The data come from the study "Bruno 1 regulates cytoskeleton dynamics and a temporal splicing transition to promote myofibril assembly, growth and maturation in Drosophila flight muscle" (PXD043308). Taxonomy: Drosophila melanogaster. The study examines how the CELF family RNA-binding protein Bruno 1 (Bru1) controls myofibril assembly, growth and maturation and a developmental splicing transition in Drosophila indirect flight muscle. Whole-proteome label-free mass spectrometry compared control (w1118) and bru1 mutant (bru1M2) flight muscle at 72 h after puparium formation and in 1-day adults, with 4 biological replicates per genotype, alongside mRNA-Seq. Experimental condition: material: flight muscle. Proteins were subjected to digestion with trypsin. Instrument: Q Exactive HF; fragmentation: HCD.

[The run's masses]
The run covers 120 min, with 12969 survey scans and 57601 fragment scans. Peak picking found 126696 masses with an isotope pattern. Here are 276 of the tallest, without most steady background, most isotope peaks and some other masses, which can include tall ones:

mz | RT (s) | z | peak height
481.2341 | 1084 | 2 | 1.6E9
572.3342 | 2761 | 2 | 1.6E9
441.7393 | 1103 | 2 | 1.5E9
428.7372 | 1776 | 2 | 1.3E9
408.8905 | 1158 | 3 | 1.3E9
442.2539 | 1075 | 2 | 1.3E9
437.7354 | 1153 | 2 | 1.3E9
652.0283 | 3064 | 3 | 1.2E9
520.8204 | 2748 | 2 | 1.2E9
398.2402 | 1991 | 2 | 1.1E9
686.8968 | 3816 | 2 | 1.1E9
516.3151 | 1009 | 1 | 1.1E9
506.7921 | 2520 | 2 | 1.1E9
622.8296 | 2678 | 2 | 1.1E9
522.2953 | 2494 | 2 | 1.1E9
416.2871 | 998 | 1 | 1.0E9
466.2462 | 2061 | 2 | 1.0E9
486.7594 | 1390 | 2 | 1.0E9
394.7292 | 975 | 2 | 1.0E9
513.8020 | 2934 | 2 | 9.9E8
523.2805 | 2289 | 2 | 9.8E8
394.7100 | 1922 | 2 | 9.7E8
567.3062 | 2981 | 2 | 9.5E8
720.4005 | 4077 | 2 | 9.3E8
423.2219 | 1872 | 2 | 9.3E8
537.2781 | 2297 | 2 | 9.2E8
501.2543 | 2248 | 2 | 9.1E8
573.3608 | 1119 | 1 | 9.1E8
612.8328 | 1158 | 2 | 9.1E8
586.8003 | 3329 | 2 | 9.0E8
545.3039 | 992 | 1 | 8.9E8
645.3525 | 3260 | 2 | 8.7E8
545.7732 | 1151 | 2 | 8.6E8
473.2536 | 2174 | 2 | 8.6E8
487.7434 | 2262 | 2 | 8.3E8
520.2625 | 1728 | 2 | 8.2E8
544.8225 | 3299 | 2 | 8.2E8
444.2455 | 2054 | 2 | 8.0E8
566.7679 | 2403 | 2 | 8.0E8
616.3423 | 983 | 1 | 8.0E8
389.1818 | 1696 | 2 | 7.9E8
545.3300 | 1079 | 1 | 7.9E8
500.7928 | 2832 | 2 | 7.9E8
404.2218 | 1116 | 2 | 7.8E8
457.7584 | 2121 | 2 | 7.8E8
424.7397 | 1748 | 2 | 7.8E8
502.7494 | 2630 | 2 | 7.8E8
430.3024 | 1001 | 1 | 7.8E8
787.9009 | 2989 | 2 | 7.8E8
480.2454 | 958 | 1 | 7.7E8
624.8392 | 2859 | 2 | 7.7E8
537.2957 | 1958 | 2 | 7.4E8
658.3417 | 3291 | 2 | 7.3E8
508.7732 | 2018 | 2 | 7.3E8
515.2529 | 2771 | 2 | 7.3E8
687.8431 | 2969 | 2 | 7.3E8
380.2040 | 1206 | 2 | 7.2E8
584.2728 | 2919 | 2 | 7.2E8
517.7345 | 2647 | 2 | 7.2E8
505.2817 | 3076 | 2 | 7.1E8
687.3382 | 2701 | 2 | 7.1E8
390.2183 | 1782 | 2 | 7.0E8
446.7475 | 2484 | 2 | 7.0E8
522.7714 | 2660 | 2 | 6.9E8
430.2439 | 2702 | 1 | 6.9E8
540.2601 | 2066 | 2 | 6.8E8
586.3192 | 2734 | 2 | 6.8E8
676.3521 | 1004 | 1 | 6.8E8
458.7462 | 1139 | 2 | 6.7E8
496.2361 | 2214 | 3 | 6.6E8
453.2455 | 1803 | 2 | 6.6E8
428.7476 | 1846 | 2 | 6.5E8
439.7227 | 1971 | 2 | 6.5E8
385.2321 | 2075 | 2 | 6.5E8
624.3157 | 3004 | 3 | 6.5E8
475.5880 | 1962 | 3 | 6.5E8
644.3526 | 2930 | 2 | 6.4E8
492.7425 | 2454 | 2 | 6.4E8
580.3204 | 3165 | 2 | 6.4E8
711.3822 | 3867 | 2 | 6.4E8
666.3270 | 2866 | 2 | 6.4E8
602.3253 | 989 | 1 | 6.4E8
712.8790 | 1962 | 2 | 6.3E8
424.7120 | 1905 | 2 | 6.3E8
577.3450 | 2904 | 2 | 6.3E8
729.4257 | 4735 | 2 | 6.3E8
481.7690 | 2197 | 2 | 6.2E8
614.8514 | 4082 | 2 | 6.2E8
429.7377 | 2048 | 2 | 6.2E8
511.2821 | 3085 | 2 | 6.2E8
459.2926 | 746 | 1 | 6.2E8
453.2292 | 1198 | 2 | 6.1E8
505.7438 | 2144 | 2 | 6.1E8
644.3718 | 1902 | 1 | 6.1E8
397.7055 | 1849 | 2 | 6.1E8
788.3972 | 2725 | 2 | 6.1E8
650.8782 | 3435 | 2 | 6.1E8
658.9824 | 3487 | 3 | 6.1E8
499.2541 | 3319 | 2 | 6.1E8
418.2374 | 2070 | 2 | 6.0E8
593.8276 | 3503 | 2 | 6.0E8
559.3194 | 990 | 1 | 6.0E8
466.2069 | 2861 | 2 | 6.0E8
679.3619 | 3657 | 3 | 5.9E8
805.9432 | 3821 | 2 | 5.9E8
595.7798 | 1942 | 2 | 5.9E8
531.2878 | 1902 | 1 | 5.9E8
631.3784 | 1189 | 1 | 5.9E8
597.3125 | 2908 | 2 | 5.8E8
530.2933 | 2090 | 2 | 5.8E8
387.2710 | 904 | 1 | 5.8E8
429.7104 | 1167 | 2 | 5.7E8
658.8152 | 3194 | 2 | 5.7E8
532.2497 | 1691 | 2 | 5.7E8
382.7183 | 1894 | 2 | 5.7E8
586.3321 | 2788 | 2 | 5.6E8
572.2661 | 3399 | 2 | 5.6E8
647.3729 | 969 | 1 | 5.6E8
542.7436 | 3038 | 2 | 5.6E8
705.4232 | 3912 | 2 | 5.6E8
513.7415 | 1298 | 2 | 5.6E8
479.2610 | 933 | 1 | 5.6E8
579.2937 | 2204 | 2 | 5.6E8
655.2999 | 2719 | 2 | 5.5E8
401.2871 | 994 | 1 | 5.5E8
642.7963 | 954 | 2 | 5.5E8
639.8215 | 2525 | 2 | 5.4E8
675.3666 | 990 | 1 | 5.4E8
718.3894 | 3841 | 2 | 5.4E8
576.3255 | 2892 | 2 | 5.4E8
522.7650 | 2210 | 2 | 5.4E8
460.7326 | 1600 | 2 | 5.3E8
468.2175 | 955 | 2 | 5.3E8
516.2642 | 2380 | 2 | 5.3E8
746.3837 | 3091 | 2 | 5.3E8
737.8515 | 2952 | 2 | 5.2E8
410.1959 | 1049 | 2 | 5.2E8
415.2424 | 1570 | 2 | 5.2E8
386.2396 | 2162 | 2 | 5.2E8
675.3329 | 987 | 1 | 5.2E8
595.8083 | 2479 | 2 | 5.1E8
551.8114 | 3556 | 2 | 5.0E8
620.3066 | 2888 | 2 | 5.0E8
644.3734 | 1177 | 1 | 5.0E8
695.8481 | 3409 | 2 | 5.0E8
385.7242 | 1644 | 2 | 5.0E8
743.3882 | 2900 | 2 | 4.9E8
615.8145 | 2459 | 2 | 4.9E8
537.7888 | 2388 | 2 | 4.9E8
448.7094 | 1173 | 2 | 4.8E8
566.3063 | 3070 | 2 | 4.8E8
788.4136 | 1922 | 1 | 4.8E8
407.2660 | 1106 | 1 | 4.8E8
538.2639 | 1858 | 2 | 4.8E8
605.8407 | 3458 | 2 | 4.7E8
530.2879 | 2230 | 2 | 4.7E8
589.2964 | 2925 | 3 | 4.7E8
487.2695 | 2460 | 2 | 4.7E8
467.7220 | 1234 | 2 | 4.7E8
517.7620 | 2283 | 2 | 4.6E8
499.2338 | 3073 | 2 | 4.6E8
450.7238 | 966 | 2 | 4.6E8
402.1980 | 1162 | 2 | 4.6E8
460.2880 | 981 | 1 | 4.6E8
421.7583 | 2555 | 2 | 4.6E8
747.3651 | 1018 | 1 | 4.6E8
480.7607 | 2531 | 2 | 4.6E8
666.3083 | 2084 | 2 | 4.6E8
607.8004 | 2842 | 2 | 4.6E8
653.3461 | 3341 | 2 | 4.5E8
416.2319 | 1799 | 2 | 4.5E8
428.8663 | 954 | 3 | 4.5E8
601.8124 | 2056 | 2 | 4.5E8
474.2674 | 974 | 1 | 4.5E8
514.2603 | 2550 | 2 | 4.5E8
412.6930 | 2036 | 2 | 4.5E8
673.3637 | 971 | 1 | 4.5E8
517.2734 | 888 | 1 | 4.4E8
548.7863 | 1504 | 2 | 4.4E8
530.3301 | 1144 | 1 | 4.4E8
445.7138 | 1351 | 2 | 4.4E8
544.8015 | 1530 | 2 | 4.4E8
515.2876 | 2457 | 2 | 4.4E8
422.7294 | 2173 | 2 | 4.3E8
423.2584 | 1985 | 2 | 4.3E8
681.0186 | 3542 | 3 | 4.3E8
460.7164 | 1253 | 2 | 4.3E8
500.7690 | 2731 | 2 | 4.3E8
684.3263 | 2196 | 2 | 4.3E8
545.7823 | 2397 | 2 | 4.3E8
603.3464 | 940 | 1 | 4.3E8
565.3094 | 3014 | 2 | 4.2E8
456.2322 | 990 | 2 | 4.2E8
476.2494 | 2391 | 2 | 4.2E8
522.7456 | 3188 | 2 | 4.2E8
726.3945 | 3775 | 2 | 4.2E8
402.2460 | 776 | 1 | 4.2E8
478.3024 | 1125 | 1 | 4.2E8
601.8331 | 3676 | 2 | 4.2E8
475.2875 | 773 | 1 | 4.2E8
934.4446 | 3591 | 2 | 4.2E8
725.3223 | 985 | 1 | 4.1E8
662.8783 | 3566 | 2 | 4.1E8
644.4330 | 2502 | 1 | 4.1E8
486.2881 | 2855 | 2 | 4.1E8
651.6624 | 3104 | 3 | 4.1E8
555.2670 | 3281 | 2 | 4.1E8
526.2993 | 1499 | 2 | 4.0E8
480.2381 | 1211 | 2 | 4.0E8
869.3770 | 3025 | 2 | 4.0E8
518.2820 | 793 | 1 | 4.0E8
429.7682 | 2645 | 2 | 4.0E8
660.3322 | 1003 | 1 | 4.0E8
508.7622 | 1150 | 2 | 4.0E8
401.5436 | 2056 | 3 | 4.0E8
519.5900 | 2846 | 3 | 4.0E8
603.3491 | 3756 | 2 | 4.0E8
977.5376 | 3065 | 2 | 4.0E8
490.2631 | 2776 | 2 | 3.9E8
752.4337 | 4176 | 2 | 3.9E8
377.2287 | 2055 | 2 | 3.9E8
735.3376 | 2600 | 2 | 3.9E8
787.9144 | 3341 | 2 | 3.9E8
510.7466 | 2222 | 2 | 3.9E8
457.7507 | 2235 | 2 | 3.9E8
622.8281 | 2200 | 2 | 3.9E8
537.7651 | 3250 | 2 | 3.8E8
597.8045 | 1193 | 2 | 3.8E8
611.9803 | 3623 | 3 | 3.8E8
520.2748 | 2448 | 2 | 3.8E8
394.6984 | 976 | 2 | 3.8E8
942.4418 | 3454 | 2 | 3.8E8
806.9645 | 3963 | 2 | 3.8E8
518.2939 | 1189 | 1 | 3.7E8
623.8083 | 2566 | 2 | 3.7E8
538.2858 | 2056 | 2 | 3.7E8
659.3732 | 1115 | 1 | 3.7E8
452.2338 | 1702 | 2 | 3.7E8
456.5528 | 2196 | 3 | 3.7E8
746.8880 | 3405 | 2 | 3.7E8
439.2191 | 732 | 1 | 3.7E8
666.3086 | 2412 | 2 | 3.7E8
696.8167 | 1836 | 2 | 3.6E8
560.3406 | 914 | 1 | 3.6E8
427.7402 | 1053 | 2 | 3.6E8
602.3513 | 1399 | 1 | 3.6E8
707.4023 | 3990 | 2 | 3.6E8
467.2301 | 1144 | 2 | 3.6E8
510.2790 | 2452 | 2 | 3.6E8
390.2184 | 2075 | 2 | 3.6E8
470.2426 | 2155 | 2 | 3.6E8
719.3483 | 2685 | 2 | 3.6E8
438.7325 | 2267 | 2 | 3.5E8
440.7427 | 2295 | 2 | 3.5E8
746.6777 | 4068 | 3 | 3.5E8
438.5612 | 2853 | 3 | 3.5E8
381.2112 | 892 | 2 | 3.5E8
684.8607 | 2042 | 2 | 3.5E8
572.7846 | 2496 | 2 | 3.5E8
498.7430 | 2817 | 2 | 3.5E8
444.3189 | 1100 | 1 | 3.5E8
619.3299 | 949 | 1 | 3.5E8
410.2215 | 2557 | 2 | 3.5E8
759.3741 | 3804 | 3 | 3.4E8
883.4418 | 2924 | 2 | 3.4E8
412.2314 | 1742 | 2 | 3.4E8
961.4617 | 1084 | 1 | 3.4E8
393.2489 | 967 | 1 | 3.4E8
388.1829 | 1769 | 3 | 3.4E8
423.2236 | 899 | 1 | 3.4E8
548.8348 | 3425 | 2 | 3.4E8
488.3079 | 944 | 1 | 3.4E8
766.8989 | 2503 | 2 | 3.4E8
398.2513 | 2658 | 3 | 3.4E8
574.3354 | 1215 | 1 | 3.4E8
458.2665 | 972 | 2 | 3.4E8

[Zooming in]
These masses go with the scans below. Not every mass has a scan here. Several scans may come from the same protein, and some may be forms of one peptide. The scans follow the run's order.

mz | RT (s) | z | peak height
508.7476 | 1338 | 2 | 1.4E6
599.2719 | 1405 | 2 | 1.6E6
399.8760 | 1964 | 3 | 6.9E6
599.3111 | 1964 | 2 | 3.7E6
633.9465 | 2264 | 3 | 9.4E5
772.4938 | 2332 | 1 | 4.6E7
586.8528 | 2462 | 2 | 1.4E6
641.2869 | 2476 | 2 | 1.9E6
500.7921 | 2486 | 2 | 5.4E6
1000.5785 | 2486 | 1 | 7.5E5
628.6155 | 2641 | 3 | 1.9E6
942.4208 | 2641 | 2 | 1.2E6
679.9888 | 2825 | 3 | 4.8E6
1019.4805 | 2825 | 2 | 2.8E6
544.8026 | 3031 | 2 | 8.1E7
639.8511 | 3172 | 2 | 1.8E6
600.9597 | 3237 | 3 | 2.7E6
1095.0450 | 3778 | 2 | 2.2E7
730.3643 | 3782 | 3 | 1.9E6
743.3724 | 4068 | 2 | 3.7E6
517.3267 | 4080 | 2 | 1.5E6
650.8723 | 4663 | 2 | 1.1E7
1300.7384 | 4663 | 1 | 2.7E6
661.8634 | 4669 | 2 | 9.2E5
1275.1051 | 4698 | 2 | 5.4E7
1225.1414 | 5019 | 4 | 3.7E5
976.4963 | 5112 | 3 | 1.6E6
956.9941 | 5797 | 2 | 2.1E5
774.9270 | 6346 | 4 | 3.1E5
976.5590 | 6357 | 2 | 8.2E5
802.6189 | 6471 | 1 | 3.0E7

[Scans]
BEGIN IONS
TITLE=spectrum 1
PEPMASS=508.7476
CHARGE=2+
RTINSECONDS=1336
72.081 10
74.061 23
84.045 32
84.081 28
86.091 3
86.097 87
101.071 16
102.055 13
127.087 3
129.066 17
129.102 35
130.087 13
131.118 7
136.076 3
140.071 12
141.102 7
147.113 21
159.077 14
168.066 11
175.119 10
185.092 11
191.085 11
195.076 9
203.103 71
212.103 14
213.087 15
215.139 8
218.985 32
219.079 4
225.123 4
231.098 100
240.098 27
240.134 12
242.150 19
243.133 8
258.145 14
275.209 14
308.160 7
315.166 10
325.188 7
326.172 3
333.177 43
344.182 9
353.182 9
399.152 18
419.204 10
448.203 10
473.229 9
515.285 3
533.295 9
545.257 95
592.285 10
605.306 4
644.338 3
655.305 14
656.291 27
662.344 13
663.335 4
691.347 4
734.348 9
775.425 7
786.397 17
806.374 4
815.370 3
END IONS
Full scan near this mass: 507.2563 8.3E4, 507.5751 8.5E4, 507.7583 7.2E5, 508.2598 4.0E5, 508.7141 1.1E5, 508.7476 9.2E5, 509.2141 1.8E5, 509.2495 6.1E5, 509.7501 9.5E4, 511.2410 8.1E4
Possible sequences:
- TEIQPDE(cam)K	leaning
Fragment assignments:
- 74.061: a1
- 84.045: imm(E-H2O)
- 84.081: imm(K-NH3)
- 86.097: imm(L/I)
- 101.071: imm(Q)
- 102.055: imm(E)
- 129.102: y1-H2O
- 130.087: y1-NH3
- 147.113: y1
- 203.103: a2
- 213.087: b2-H2O
- 215.139: internal EI-CO
- 225.123: internal EI-H2O
- 231.098: b2
- 242.150: internal IQ
- 243.133: internal EI
- 315.166: y2-H2O
- 326.172: b3-H2O
- 333.177: y2
- 344.182: b3
- 399.152: internal PDE(cam)
- 448.203: y3
- 545.257: y4
- 655.305: y5-H2O
- 656.291: y5-NH3
- 786.397: y6

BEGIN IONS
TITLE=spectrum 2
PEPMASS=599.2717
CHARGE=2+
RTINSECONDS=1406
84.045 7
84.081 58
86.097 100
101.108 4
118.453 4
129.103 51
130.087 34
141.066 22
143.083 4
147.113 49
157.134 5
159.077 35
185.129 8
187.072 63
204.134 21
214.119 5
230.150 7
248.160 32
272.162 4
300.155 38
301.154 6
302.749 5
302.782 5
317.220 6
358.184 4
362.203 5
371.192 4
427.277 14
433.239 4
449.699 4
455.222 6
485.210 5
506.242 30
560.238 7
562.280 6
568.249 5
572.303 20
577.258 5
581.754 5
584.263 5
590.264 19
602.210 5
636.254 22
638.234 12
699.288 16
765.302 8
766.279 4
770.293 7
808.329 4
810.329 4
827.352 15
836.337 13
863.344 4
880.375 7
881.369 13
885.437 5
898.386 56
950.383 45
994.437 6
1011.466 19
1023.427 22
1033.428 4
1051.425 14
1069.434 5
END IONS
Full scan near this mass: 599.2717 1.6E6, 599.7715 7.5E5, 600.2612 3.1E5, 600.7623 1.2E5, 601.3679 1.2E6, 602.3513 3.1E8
Possible sequences:
- GELAQDEANTK with a sodium ion in place of a proton (+21.982 Da) (unlocalised)	fairly confident
Fragment assignments:
- 84.045: imm(E-H2O)
- 84.081: imm(K-NH3)
- 86.097: imm(L/I)
- 101.108: imm(K)
- 129.103: y1-H2O
- 130.087: y1-NH3
- 147.113: y1
- 157.134: internal LA-CO
- 159.077: a2
- 185.129: internal LA
- 187.072: b2
- 230.150: y2-H2O
- 248.160: y2
- 272.162: a3
- 300.155: b3
- 362.203: y3
- 371.192: b4
- 433.239: y4
- 449.699: y8 2+
- 506.242: y9 2+
- 562.280: y5
- 590.264: precursor-H2O 2+
- 636.254: b6
- 699.288: y6
- 765.302: b7
- 810.329: y7-NH3
- 827.352: y7
- 836.337: b8
- 880.375: y8-H2O
- 881.369: y8-NH3
- 898.386: y8
- 950.383: b9
- 994.437: y9-NH3
- 1011.466: y9
- 1023.427: a10
- 1033.428: b10-H2O
- 1051.425: b10

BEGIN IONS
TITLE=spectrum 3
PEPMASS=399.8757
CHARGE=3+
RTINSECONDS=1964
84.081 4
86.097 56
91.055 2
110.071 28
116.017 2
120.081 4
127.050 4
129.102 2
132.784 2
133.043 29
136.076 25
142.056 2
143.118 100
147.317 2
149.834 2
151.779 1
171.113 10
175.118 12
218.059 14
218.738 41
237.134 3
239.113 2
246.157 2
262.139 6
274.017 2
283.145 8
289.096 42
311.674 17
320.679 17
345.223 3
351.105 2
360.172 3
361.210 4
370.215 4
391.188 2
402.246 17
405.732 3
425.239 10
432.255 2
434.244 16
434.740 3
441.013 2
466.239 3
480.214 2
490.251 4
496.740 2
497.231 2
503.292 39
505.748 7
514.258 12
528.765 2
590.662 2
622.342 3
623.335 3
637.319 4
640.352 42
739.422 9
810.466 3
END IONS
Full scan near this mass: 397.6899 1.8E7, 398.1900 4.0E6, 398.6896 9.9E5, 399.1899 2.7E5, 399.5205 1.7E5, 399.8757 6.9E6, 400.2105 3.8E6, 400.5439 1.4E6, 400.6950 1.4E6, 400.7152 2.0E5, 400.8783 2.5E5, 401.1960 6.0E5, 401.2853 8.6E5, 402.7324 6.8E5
Possible sequences:
- GLC(cam)GAVHTGVAR	confident
Fragment assignments:
- 86.097: imm(L/I)
- 110.071: imm(H)
- 133.043: imm(C(cam))
- 143.118: a2
- 171.113: b2
- 175.118: y1
- 218.059: internal C(cam)G
- 237.134: internal VH
- 239.113: internal HT
- 246.157: y2
- 289.096: internal C(cam)GA
- 311.674: y6-H2O 2+
- 320.679: y6 2+
- 345.223: y3
- 361.210: y7-H2O 2+
- 370.215: y7 2+
- 402.246: y4
- 405.732: y8 2+
- 425.239: y9-H2O 2+
- 434.244: y9 2+
- 503.292: y5
- 505.748: y10-NH3 2+
- 514.258: y10 2+
- 622.342: y6-H2O
- 640.352: y6
- 739.422: y7
- 810.466: y8

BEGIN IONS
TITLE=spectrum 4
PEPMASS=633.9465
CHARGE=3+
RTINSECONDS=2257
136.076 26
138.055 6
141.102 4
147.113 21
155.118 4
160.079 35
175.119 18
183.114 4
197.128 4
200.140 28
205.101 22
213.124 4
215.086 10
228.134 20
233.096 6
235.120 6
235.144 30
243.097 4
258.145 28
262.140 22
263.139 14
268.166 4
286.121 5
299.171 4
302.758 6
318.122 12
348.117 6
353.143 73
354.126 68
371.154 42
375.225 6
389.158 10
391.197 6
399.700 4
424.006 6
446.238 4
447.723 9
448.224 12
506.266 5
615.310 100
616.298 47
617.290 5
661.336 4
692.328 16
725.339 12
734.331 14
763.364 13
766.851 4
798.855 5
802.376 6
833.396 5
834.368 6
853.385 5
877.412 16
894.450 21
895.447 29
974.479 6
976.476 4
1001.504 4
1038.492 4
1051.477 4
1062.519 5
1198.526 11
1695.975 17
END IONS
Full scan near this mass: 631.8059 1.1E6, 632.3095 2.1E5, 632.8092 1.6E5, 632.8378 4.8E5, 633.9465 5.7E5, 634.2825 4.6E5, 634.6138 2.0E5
Possible sequences:
- MTAM(ox)DNASK(cam)NAGEMIDK	leaning
Fragment assignments:
- 147.113: y1
- 205.101: a2
- 215.086: b2-H2O
- 233.096: b2
- 262.140: y2
- 286.121: b3-H2O
- 375.225: y3
- 506.266: y4
- 617.290: y5-H2O
- 692.328: y6
- 725.339: y13 2+
- 763.364: y7
- 766.851: y14-CH4SO 2+
- 798.855: y14 2+
- 802.376: y15-CH4SO 2+
- 834.368: y15 2+
- 877.412: y8
- 1062.519: y9

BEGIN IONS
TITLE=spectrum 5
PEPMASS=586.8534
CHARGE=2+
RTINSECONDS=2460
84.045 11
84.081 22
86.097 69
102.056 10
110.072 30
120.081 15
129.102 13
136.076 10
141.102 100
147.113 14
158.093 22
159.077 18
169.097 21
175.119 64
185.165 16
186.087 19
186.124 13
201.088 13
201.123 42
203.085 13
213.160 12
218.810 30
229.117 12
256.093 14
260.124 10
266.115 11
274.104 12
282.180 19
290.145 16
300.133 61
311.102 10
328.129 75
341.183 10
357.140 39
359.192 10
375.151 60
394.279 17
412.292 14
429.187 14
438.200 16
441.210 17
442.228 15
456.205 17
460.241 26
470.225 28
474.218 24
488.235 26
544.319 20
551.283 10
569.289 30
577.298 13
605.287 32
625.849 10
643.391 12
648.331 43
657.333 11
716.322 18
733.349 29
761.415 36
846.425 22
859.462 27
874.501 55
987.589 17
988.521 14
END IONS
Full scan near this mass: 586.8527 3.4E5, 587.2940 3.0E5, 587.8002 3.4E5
Possible sequences:
- K(cam)LLIAVTSDR	leaning
- (cam)-KLLIAVTSDR	doubtful
Fragment assignments (first sequence):
- 86.097: imm(L/I)
- 158.093: y1-NH3
- 175.119: y1
- 282.180: b2-NH3
- 290.145: y2
- 359.192: internal AVTS
- 394.279: b3-H2O
- 412.292: b3
- 577.298: y5
- 648.331: y6
- 761.415: y7
- 874.501: y8
- 987.589: y9

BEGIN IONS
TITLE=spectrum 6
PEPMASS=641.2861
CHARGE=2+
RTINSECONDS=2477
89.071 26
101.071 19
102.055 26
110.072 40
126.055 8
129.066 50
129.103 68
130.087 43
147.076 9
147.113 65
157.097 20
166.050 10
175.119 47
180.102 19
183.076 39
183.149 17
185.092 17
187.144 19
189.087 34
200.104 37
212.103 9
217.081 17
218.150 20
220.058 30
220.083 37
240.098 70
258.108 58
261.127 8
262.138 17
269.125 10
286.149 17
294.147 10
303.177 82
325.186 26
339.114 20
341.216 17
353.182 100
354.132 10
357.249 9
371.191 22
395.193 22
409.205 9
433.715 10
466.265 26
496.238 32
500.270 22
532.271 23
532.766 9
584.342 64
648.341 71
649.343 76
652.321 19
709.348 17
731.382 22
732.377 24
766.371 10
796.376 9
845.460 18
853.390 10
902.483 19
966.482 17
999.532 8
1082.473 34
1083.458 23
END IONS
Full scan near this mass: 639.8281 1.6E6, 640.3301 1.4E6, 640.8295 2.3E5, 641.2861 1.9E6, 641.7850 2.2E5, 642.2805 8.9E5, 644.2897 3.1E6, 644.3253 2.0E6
Possible sequences:
- AQNDDELSFDK	confident
Fragment assignments:
- 101.071: imm(Q)
- 102.055: imm(E)
- 129.103: y1-H2O
- 130.087: y1-NH3
- 147.113: y1
- 183.076: b2-NH3
- 200.104: b2
- 262.138: y2
- 286.149: a3
- 409.205: y3
- 496.238: y4
- 853.390: y7
- 1082.473: y9

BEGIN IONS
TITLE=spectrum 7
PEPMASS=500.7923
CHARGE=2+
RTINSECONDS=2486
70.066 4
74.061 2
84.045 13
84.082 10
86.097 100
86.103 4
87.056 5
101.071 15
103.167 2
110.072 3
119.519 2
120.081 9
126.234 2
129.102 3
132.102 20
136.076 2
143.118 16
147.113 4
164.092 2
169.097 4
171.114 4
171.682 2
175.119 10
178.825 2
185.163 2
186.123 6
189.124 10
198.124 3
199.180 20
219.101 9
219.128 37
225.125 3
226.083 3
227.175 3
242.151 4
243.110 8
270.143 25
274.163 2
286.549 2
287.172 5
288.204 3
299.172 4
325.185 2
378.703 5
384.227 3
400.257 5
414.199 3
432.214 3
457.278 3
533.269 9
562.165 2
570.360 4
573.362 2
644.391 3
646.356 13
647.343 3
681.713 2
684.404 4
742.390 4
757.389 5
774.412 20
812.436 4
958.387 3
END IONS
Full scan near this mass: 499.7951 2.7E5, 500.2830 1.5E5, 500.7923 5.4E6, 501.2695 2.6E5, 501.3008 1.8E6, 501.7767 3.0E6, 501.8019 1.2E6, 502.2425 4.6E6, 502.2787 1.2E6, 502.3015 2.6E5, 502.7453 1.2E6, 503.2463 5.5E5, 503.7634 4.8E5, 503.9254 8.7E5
Possible sequences:
- LLQLTQER	confident
Fragment assignments:
- 74.061: imm(T)
- 84.045: imm(E-H2O)
- 86.097: imm(L/I)
- 101.071: imm(Q)
- 175.119: y1
- 199.180: a2
- 227.175: b2
- 378.703: y6-H2O 2+
- 432.214: y3
- 533.269: y4
- 646.356: y5
- 757.389: y6-NH3
- 774.412: y6

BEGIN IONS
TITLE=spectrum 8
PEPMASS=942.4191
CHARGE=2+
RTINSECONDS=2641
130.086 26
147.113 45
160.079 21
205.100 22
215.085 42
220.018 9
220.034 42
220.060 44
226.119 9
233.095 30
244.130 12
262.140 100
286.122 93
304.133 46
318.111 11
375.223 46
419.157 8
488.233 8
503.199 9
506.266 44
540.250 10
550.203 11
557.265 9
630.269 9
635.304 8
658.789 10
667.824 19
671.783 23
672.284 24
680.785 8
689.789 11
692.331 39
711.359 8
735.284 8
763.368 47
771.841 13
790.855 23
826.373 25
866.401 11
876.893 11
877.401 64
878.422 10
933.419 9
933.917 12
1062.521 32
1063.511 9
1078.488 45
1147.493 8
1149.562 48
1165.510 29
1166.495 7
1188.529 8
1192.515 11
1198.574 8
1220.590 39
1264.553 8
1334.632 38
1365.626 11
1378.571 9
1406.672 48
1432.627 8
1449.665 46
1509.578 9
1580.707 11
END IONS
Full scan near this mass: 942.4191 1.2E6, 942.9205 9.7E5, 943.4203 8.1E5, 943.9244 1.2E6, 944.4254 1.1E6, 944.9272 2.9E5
Possible sequences:
- MTAMDNASK(cam)NAGEMIDK	fairly confident
Fragment assignments:
- 130.086: y1-NH3
- 147.113: y1
- 205.100: a2
- 215.085: b2-H2O
- 233.095: b2
- 244.130: y2-H2O
- 262.140: y2
- 286.122: b3-H2O
- 304.133: b3
- 318.111: internal AMD
- 375.223: y3
- 419.157: internal TAMD
- 506.266: y4
- 550.203: b5
- 635.304: y5
- 667.824: y12 2+
- 680.785: b13-H2O 2+
- 689.789: b13 2+
- 692.331: y6
- 735.284: b7
- 763.368: y7
- 790.855: y14 2+
- 826.373: y15 2+
- 876.893: y16 2+
- 877.401: y8
- 933.419: precursor-H2O 2+
- 933.917: precursor-NH3 2+
- 1062.521: y9
- 1149.562: y10
- 1192.515: b11
- 1220.590: y11
- 1334.632: y12
- 1378.571: b13
- 1432.627: y13-NH3
- 1449.665: y13
- 1580.707: y14

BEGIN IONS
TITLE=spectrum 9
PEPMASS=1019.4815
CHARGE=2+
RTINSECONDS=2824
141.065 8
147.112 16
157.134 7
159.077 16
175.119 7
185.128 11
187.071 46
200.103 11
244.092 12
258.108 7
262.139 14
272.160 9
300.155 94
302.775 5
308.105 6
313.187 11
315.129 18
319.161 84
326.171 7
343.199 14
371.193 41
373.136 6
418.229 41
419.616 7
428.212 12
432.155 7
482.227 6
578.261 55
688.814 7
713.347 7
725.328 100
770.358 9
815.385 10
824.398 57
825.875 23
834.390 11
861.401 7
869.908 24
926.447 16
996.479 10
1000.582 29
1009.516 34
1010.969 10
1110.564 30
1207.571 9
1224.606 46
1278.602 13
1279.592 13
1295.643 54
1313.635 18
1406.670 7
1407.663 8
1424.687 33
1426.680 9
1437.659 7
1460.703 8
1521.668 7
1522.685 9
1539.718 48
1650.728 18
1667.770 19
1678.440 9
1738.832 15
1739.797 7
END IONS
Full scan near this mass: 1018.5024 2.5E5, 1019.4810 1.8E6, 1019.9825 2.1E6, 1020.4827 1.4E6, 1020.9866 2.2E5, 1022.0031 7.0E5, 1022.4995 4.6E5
Relative to scan 2, this peptide measures about 840.42 Da heavier. Shared peaks include that scan's b2, b3, b4 and y1. Moved by the same mass, divided by the ion's charge: that scan's y6 to 1539.718 (y13 here), y7 to 1667.770 (y14 here), y8 2+ to 869.908 (y15 2+ here), y9 2+ to 926.447 (y16 2+ here).
Possible sequences:
- GELAQDEANTK(cam)VFC(cam)VGDK	fairly confident
Fragment assignments:
- 147.112: y1
- 157.134: internal LA-CO
- 159.077: a2
- 185.128: internal LA
- 187.071: b2
- 200.103: internal AQ
- 244.092: internal QD
- 262.139: y2
- 272.160: a3
- 300.155: b3
- 308.105: internal FC(cam)
- 313.187: internal LAQ
- 315.129: internal AQD
- 319.161: y3
- 343.199: a4
- 371.193: b4
- 373.136: internal QDE
- 418.229: y4
- 428.212: internal LAQD
- 432.155: internal C(cam)VGD
- 482.227: b5-NH3
- 578.261: y5
- 725.328: y6
- 770.358: y13 2+
- 824.398: y7
- 825.875: y14-NH3 2+
- 834.390: y14 2+
- 861.401: y15-NH3 2+
- 869.908: y15 2+
- 926.447: y16 2+
- 1009.516: y8
- 1010.969: precursor-NH3 2+
- 1110.564: y9
- 1207.571: y10-NH3
- 1224.606: y10
- 1295.643: y11
- 1313.635: b12
- 1406.670: y12-H2O
- 1407.663: y12-NH3
- 1424.687: y12
- 1460.703: b13
- 1522.685: y13-NH3
- 1539.718: y13
- 1667.770: y14

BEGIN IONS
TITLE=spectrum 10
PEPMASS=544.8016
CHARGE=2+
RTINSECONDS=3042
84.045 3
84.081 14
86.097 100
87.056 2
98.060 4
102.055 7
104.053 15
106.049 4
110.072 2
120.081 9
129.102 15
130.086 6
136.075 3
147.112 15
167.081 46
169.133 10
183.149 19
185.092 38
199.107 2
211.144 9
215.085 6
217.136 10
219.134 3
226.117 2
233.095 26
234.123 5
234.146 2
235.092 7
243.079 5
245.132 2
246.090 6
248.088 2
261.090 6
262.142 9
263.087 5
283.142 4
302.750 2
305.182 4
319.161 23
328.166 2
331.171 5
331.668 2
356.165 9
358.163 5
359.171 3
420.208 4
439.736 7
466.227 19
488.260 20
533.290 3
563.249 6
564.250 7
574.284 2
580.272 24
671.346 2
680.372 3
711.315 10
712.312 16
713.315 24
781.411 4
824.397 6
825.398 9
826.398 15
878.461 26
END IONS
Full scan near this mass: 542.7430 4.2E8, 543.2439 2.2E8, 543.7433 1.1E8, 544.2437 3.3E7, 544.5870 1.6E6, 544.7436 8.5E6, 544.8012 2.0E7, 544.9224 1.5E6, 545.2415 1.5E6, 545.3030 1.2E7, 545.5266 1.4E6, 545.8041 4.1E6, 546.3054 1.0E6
Possible sequences:
- LPPTFLDASK	confident
Fragment assignments:
- 84.081: imm(K-NH3)
- 86.097: imm(L/I)
- 120.081: imm(F)
- 129.102: y1-H2O
- 130.086: y1-NH3
- 147.112: y1
- 183.149: a2
- 211.144: b2
- 234.146: y2
- 305.182: y3
- 420.208: y4
- 439.736: y8 2+
- 488.260: y9 2+
- 533.290: y5
- 574.284: internal PTFLD
- 680.372: y6
- 781.411: y7
- 878.461: y8

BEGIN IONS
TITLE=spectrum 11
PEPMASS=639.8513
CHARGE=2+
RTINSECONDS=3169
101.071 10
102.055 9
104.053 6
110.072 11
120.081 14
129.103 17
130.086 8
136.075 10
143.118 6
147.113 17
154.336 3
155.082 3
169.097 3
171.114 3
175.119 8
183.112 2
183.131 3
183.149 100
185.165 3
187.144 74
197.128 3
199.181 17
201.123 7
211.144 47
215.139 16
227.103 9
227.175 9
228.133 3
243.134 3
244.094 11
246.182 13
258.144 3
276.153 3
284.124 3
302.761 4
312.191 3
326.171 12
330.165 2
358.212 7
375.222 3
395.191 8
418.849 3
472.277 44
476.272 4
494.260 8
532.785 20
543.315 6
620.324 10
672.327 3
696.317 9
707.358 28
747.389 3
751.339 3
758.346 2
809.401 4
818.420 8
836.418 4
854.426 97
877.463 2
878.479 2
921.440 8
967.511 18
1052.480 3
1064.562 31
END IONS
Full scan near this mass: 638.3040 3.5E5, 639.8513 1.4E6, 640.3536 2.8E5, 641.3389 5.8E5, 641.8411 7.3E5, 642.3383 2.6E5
Possible sequences:
- TLPIFSGSTVEK	confident
Fragment assignments:
- 102.055: imm(E)
- 120.081: imm(F)
- 129.103: y1-H2O
- 130.086: y1-NH3
- 147.113: y1
- 183.112: internal TV-H2O
- 183.149: internal LP-CO
- 187.144: a2
- 197.128: b2-H2O
- 201.123: internal TV
- 211.144: internal LP
- 215.139: b2
- 258.144: y2-H2O
- 276.153: y2
- 312.191: b3
- 330.165: internal TVE
- 358.212: internal PIF
- 375.222: y3
- 476.272: y4
- 532.785: y10 2+
- 620.324: y6
- 707.358: y7
- 836.418: y8-H2O
- 854.426: y8
- 967.511: y9
- 1064.562: y10

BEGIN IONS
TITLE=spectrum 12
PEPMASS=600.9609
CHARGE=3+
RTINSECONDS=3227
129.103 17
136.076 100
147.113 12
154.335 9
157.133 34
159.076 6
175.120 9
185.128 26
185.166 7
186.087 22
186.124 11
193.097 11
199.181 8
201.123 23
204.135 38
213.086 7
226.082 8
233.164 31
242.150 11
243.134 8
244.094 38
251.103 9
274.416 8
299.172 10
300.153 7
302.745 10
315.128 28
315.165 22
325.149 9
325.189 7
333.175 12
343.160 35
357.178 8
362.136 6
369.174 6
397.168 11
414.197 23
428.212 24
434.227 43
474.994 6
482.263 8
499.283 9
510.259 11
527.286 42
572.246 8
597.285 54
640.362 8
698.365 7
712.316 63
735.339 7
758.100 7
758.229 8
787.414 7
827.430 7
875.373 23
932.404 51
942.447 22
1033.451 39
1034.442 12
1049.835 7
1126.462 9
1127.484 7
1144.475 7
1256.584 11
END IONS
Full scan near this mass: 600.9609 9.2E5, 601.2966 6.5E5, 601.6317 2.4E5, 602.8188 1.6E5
Possible sequences:
- IANEVLQTGYDYTEGK	confident
Fragment assignments:
- 129.103: y1-H2O
- 136.076: imm(Y)
- 147.113: y1
- 157.133: a2
- 159.076: internal TG
- 185.128: b2
- 186.087: internal AN
- 186.124: y2-H2O
- 204.135: y2
- 226.082: internal NE-H2O
- 242.150: internal LQ
- 244.094: internal NE
- 299.172: b3
- 315.128: internal ANE
- 315.165: y3-H2O
- 325.149: internal NEV-H2O
- 333.175: y3
- 343.160: internal NEV
- 414.197: internal ANEV
- 428.212: b4
- 434.227: y4
- 510.259: b5-NH3
- 527.286: b5
- 572.246: y10-H2O 2+
- 597.285: y5
- 640.362: b6
- 712.316: y6
- 875.373: y7
- 932.404: y8
- 1033.451: y9
- 1144.475: y10-NH3
- 1256.584: y11-H2O

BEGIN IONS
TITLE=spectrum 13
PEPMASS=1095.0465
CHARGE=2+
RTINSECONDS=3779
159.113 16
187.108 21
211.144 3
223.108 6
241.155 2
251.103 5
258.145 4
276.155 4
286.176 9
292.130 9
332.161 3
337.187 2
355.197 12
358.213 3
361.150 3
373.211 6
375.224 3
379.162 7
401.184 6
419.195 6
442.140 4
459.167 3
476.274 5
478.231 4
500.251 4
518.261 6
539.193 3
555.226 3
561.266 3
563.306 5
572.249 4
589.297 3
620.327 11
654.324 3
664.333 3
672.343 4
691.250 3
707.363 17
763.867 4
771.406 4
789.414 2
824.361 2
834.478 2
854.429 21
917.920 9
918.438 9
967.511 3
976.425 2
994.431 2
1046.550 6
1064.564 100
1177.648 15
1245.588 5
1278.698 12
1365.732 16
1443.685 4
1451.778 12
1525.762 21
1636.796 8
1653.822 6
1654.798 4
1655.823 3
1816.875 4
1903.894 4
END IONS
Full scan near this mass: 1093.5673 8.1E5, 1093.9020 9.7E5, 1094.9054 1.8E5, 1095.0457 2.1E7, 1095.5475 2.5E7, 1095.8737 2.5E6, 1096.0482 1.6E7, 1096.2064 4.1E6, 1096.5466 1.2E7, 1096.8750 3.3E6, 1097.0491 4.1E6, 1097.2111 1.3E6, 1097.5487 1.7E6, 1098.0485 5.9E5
Compared with scan 11, this peptide measures about 910.39 Da heavier. The peaks in common include that scan's y2, y3, y4, y6, y7, y8, y9 and y10.
Possible sequences:
- SVVSYQC(cam)STLPIFSGSTVEK	confident
Fragment assignments:
- 159.113: a2
- 187.108: b2
- 211.144: internal LP
- 223.108: internal SY-CO
- 251.103: internal SY
- 258.145: y2-H2O
- 276.155: y2
- 286.176: b3
- 292.130: internal YQ
- 355.197: b4-H2O
- 358.213: internal PIF
- 361.150: internal SYQ-H2O
- 373.211: b4
- 375.224: y3
- 379.162: internal SYQ
- 476.274: y4
- 478.231: internal VSYQ
- 518.261: b5-H2O
- 539.193: internal SYQC(cam)
- 563.306: y5
- 589.297: internal PIFSGS
- 620.327: y6
- 664.333: b6
- 707.363: y7
- 824.361: b7
- 854.429: y8
- 967.511: y9
- 994.431: b9-H2O
- 1046.550: y10-H2O
- 1064.564: y10
- 1177.648: y11
- 1278.698: y12
- 1365.732: y13
- 1525.762: y14
- 1636.796: y15-NH3
- 1653.822: y15
- 1816.875: y16

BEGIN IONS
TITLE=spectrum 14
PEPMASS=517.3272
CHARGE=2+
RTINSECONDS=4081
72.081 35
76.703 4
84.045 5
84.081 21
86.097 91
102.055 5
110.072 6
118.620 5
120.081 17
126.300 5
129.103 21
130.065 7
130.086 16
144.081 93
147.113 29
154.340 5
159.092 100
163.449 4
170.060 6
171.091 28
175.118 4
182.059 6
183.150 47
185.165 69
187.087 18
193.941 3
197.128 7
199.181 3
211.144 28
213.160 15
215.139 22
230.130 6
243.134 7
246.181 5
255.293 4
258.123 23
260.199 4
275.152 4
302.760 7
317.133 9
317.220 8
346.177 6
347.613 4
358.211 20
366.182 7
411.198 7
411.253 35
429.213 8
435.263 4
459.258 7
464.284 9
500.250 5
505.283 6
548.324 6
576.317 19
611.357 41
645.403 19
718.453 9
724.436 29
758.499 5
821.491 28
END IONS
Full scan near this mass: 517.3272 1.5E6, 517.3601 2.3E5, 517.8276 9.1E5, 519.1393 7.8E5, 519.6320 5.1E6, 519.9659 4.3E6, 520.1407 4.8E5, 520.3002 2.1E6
Possible sequences:
- LVPLFFAVK	confident
Fragment assignments:
- 72.081: imm(V)
- 84.081: imm(K-NH3)
- 86.097: imm(L/I)
- 120.081: imm(F)
- 129.103: y1-H2O
- 130.086: y1-NH3
- 147.113: y1
- 185.165: a2
- 213.160: b2
- 246.181: y2
- 317.220: y3
- 358.211: internal PLF
- 366.182: internal FFA
- 411.253: y7 2+
- 464.284: y4
- 505.283: internal PLFF
- 576.317: internal PLFFA
- 611.357: y5
- 724.436: y6
- 821.491: y7

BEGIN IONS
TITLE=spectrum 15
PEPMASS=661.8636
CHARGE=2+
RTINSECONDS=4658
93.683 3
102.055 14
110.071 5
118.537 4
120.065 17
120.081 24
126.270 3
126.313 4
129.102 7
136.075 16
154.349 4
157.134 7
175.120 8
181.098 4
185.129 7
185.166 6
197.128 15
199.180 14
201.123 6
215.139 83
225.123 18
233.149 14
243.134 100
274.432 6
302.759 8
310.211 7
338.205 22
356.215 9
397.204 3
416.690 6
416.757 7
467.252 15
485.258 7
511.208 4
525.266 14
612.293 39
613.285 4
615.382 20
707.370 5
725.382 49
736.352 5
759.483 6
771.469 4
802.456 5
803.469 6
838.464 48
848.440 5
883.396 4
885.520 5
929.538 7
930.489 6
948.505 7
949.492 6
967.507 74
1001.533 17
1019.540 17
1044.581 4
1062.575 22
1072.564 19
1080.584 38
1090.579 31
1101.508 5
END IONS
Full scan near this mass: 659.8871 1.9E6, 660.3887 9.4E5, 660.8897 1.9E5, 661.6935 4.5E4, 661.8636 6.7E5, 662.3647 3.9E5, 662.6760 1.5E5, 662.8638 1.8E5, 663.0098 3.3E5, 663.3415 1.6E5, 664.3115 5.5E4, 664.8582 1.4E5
Possible sequences: not identified

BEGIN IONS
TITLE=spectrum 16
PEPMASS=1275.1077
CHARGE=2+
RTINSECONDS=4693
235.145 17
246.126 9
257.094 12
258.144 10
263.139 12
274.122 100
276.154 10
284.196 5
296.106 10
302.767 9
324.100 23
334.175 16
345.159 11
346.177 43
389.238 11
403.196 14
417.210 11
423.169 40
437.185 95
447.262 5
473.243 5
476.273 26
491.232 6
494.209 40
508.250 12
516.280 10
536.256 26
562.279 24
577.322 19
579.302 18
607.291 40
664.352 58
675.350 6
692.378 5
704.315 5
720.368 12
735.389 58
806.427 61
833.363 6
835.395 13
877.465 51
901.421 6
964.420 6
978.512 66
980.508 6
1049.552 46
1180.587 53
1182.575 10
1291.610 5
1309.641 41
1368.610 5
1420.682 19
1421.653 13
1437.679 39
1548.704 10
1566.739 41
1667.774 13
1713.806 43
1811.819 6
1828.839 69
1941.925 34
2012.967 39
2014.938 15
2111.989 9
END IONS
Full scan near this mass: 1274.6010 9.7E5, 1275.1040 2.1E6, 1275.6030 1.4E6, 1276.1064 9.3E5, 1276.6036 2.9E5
Possible sequences: no peptide assigned
A peptide near this m/z would explain some peaks: LC(cam)YVALDFEQEMATAAASTSLEK/2 at m/z 1274.60, with b2 274.122, y2 276.154, y3 389.238, b3 437.185, y4 476.273, b4 536.256, y5 577.322, b5 607.291, y6 664.352, y7 735.389, y8 806.427, y9 877.465, y10 978.512, y11 1049.552, y12 1180.587, b11 1368.610, y15 1566.739, y16 1713.806

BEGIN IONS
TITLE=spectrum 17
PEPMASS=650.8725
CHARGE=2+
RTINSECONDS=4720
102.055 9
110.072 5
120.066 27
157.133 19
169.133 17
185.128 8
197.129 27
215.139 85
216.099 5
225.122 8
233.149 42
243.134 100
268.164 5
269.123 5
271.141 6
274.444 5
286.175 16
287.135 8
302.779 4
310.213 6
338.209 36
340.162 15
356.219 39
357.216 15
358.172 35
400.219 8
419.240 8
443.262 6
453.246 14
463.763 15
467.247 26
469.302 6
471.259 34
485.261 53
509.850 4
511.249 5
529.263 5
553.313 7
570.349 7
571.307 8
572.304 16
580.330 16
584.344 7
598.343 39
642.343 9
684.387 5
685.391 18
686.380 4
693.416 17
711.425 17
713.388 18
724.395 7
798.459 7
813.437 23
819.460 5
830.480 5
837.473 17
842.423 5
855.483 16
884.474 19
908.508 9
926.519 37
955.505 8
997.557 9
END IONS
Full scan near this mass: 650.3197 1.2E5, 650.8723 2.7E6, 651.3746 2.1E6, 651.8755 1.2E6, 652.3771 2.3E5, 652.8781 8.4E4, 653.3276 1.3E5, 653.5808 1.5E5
Possible sequences:
- ELIEIISGAAALT	confident
Fragment assignments:
- 102.055: a1
- 120.066: y1
- 157.133: internal AL-CO
- 185.128: internal AL
- 215.139: a2
- 216.099: internal SGA
- 225.122: b2-H2O
- 233.149: y2
- 243.134: b2
- 271.141: internal GAAA
- 286.175: y3-H2O
- 287.135: internal SGAA
- 338.209: b3-H2O
- 356.219: b3
- 357.216: y4-H2O
- 467.247: b4-H2O
- 469.302: internal LIEI
- 485.261: b4
- 570.349: a5
- 572.304: y7-H2O
- 580.330: b5-H2O
- 598.343: b5
- 685.391: y8-H2O
- 693.416: b6-H2O
- 711.425: b6
- 798.459: b7
- 837.473: b8-H2O
- 855.483: b8
- 908.508: b9-H2O
- 926.519: b9
- 997.557: b10

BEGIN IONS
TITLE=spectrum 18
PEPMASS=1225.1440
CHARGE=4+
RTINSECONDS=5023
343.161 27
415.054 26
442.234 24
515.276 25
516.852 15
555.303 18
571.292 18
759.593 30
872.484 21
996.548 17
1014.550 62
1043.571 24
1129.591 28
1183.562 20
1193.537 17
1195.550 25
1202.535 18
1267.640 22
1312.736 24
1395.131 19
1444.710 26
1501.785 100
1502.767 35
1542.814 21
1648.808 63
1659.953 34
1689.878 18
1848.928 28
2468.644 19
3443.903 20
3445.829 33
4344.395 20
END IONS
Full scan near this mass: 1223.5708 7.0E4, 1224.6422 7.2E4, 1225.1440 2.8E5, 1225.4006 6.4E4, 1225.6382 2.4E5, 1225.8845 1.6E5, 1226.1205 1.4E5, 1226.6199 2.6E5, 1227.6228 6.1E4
Possible sequences: no reliable match

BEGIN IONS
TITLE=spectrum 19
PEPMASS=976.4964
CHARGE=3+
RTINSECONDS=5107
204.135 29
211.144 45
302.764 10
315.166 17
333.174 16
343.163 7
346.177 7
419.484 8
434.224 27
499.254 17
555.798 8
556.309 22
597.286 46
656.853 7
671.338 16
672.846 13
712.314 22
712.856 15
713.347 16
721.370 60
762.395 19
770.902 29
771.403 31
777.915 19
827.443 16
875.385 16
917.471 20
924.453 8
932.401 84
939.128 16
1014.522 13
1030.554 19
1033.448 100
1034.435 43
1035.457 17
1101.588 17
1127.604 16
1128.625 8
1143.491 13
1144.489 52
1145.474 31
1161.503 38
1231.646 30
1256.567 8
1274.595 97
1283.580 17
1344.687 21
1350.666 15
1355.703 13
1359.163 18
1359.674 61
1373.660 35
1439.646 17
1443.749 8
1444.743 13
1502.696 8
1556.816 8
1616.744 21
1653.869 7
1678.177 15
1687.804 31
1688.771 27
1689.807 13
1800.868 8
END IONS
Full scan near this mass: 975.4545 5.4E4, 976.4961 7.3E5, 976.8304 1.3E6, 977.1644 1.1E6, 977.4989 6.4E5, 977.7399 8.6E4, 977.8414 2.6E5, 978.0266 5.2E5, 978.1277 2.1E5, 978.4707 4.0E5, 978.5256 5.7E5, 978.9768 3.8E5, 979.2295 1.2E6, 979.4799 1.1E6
Relative to scan 12, the neutral mass is about 1126.61 Da heavier. The peaks in common include that scan's y2, y3, y4, y5, y6, y7, y8 and y9. Moved by the same mass: scan 12's b5 to 1653.869 (b15 here).
Possible sequences:
- LPPTFLDASK(cam)IANEVLQTGYDYTEGK	leaning
Fragment assignments:
- 204.135: y2
- 211.144: b2
- 315.166: y3-H2O
- 333.174: y3
- 343.163: internal NEV
- 346.177: internal PTF
- 434.224: y4
- 555.798: b10-NH3 2+
- 556.309: b5
- 597.286: y5
- 671.338: internal PPTFLD
- 712.314: y6
- 777.915: b14 2+
- 827.443: b15 2+
- 875.385: y7
- 932.401: y8
- 1033.448: y9
- 1127.604: b10
- 1143.491: y10-H2O
- 1144.489: y10-NH3
- 1161.503: y10
- 1256.567: y11-H2O
- 1274.595: y11
- 1350.666: y24-NH3 2+
- 1359.163: y24 2+
- 1373.660: y12
- 1502.696: y13
- 1616.744: y14
- 1653.869: b15
- 1687.804: y15
- 1800.868: y16

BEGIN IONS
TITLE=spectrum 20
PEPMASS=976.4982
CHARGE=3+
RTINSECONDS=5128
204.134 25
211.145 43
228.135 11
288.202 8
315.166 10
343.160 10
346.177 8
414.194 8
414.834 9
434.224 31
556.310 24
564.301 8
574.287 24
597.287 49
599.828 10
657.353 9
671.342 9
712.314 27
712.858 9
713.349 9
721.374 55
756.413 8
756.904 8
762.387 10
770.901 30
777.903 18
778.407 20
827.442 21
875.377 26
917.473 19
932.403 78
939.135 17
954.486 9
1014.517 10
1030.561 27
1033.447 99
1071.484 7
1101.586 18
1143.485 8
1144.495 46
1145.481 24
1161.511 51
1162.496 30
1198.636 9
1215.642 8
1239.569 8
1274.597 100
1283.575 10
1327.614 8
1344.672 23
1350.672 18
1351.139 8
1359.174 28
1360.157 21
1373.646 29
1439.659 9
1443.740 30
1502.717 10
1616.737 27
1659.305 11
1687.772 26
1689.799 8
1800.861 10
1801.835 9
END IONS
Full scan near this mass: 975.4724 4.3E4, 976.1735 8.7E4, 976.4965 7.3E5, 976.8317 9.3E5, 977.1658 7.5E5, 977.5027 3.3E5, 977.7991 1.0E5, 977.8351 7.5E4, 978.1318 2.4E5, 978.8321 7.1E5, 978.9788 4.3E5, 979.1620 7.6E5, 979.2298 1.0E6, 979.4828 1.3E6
Against scan 12, this peptide measures about 1126.61 Da heavier. The peaks in common include that scan's y2, y4, y5, y6, y7, y8 and y9.
Possible sequences:
- LPPTFLDASK(cam)IANEVLQTGYDYTEGK	leaning
Fragment assignments:
- 204.134: y2
- 211.145: b2
- 315.166: y3-H2O
- 343.160: internal NEV
- 346.177: internal PTF
- 434.224: y4
- 556.310: b5
- 564.301: b10 2+
- 574.287: internal PTFLD
- 597.287: y5
- 671.342: internal PPTFLD
- 712.314: y6
- 777.903: b14 2+
- 778.407: b14 2+ isotope
- 827.442: b15 2+
- 875.377: y7
- 932.403: y8
- 1033.447: y9
- 1143.485: y10-H2O
- 1144.495: y10-NH3
- 1161.511: y10
- 1274.597: y11
- 1350.672: y24-NH3 2+
- 1359.174: y24 2+
- 1373.646: y12
- 1502.717: y13
- 1616.737: y14
- 1687.772: y15
- 1800.861: y16

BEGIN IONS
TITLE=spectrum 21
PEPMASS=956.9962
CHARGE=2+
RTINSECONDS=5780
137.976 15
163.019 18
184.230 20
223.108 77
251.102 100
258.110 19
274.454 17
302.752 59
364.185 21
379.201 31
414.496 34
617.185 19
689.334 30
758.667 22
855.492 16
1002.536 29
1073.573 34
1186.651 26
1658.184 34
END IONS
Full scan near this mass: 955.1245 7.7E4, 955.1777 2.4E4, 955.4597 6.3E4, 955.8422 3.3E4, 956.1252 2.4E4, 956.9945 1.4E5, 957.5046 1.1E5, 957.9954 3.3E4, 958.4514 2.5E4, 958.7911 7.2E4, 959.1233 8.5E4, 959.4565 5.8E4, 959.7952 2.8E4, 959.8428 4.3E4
Possible sequences:
- SYLEFSLASLIFYTMK	fairly confident
Fragment assignments:
- 223.108: a2
- 251.102: b2
- 364.185: b3
- 379.201: y3
- 689.334: y5
- 1002.536: y8
- 1073.573: y9
- 1186.651: y10

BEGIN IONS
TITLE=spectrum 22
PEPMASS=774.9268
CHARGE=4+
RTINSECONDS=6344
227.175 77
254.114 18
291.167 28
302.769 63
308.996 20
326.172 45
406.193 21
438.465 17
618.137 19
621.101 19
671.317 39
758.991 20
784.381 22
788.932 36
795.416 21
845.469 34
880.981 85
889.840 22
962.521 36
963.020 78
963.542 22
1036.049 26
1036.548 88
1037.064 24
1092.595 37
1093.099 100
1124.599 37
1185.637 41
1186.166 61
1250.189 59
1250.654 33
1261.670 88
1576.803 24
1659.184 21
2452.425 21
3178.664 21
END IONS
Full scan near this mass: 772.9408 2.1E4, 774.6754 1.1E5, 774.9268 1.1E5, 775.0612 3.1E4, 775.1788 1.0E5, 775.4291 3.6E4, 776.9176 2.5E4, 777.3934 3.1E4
Possible sequences:
- LLSSPVESVLFYAITTLHNLLLHQDGSK at M+1	confident
Fragment assignments:
- 227.175: b2
- 291.167: y3
- 326.172: internal PVE
- 406.193: y4
- 671.317: y6
- 784.381: y7
- 788.932: y14 2+
- 795.416: b8-H2O
- 845.469: y15 2+
- 880.981: y16 2+
- 962.521: y17 2+
- 963.020: y17 2+ isotope
- 1036.049: y18 2+
- 1036.548: y18 2+ isotope
- 1092.595: y19 2+
- 1093.099: y19 2+ isotope
- 1124.599: y10
- 1185.637: y21 2+
- 1250.189: y22 2+
- 1261.670: y11

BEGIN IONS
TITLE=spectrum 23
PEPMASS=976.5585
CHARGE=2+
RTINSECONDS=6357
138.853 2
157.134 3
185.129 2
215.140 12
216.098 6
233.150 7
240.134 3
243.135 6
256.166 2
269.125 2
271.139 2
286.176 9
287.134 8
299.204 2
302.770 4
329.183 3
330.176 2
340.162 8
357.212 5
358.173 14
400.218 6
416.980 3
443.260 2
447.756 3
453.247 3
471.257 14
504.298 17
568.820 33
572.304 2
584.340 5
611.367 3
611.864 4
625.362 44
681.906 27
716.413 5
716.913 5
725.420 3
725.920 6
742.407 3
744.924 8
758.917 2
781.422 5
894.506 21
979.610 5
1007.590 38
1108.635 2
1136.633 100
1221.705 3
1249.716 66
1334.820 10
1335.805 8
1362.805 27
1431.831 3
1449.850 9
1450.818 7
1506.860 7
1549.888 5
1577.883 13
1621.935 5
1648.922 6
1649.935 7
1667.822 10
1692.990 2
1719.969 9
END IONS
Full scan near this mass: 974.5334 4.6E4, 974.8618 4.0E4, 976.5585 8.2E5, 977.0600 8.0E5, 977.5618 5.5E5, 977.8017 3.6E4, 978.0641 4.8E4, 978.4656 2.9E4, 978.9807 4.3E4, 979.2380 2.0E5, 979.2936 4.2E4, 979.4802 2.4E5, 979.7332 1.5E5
Relative to scan 17, the neutral mass is about 651.37 Da heavier. The peaks in common include that scan's y2. Moved by the same mass: scan 17's b2 to 894.506 (b8 here), b3 to 1007.590 (b9 here), b4 to 1136.633 (b10 here), b5 to 1249.716 (b11 here), b6 to 1362.805 (b12 here).
Possible sequences:
- (pyro)-QAVITRELIEIISGAAALT	confident
Fragment assignments:
- 157.134: internal AL-CO
- 185.129: internal AL
- 215.140: y2-H2O
- 216.098: internal SGA
- 233.150: y2
- 243.135: internal EL
- 256.166: internal AAL
- 271.139: internal GAAA
- 286.176: y3-H2O
- 287.134: internal SGAA
- 329.183: internal ISGA
- 357.212: y4-H2O
- 504.298: b9 2+
- 568.820: b10 2+
- 572.304: y7-H2O
- 625.362: b11 2+
- 681.906: b12 2+
- 716.413: b13-H2O 2+
- 716.913: b13-NH3 2+
- 725.420: b13 2+
- 744.924: b14-H2O 2+
- 781.422: b7
- 894.506: b8
- 1007.590: b9
- 1108.635: a10
- 1136.633: b10
- 1249.716: b11
- 1362.805: b12
- 1431.831: b13-H2O
- 1506.860: b14
- 1549.888: a15
- 1577.883: b15
- 1648.922: b16
- 1649.935: b16 isotope
- 1719.969: b17

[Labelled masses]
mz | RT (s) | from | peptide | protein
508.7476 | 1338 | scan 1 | TEIQPDE(cam)K (uncertain) | ATPsyngamma, if the peptide is right
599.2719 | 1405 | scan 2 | GELAQDEANTK with a sodium ion in place of a proton (+21.982 Da) (unlocalised) | ATPsyngamma
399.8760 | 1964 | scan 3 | GLC(cam)GAVHTGVAR | ATPsyngamma
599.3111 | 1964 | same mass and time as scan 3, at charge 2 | GLC(cam)GAVHTGVAR | ATPsyngamma
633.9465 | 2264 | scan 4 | MTAM(ox)DNASK(cam)NAGEMIDK (uncertain) | ATPsyngamma, if the peptide is right
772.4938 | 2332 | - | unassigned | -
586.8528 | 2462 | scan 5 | K(cam)LLIAVTSDR (site uncertain) | ATPsyngamma
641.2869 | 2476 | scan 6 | AQNDDELSFDK | Dap160
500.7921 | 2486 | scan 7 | LLQLTQER | Dap160
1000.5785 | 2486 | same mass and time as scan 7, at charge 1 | LLQLTQER | Dap160
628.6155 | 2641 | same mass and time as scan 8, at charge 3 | MTAMDNASK(cam)NAGEMIDK | ATPsyngamma
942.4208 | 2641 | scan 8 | MTAMDNASK(cam)NAGEMIDK | ATPsyngamma
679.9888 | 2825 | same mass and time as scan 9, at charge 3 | GELAQDEANTK(cam)VFC(cam)VGDK | ATPsyngamma
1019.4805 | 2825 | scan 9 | GELAQDEANTK(cam)VFC(cam)VGDK | ATPsyngamma
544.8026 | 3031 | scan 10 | LPPTFLDASK | ATPsyngamma
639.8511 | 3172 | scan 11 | TLPIFSGSTVEK | ATPsyngamma
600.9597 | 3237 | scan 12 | IANEVLQTGYDYTEGK | ATPsyngamma
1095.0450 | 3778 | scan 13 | SVVSYQC(cam)STLPIFSGSTVEK | ATPsyngamma
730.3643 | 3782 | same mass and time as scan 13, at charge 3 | SVVSYQC(cam)STLPIFSGSTVEK | ATPsyngamma
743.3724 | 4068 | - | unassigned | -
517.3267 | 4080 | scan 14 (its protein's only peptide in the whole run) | LVPLFFAVK | pain (rests on one peptide)
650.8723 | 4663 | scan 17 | ELIEIISGAAALT | ATPsyngamma
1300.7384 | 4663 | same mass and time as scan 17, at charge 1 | ELIEIISGAAALT | ATPsyngamma
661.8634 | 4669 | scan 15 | unassigned | -
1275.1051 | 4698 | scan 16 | unassigned | -
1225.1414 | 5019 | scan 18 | unassigned | -
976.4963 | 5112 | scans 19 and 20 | LPPTFLDASK(cam)IANEVLQTGYDYTEGK (uncertain) | ATPsyngamma, if the peptide is right
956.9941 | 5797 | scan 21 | SYLEFSLASLIFYTMK | ATPsyngamma
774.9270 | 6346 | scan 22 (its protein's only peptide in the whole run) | LLSSPVESVLFYAITTLHNLLLHQDGSK at M+1 | arm (rests on one peptide)
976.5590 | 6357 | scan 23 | (pyro)-QAVITRELIEIISGAAALT | ATPsyngamma
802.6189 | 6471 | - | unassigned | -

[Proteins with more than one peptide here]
- Scans 2, 3, 5, 8, 9, 10, 11, 12, 13, 17, 21 and 23: 12 peptides of ATP synthase subunit gamma, mitochondrial (ATPsyngamma, O01666). These scans cover residues 93-114, 118-135, 158-183, 191-210, 227-242, 253-269 and 279-297 of its 297 residues. Scans 1, 4, 19 and 20 may belong here too.
- Scans 6 and 7: 2 peptides of Dynamin associated protein 160, isoform D (Dap160, M9ND00). These scans cover residues 513-520 and 1034-1044 of its 1190 residues.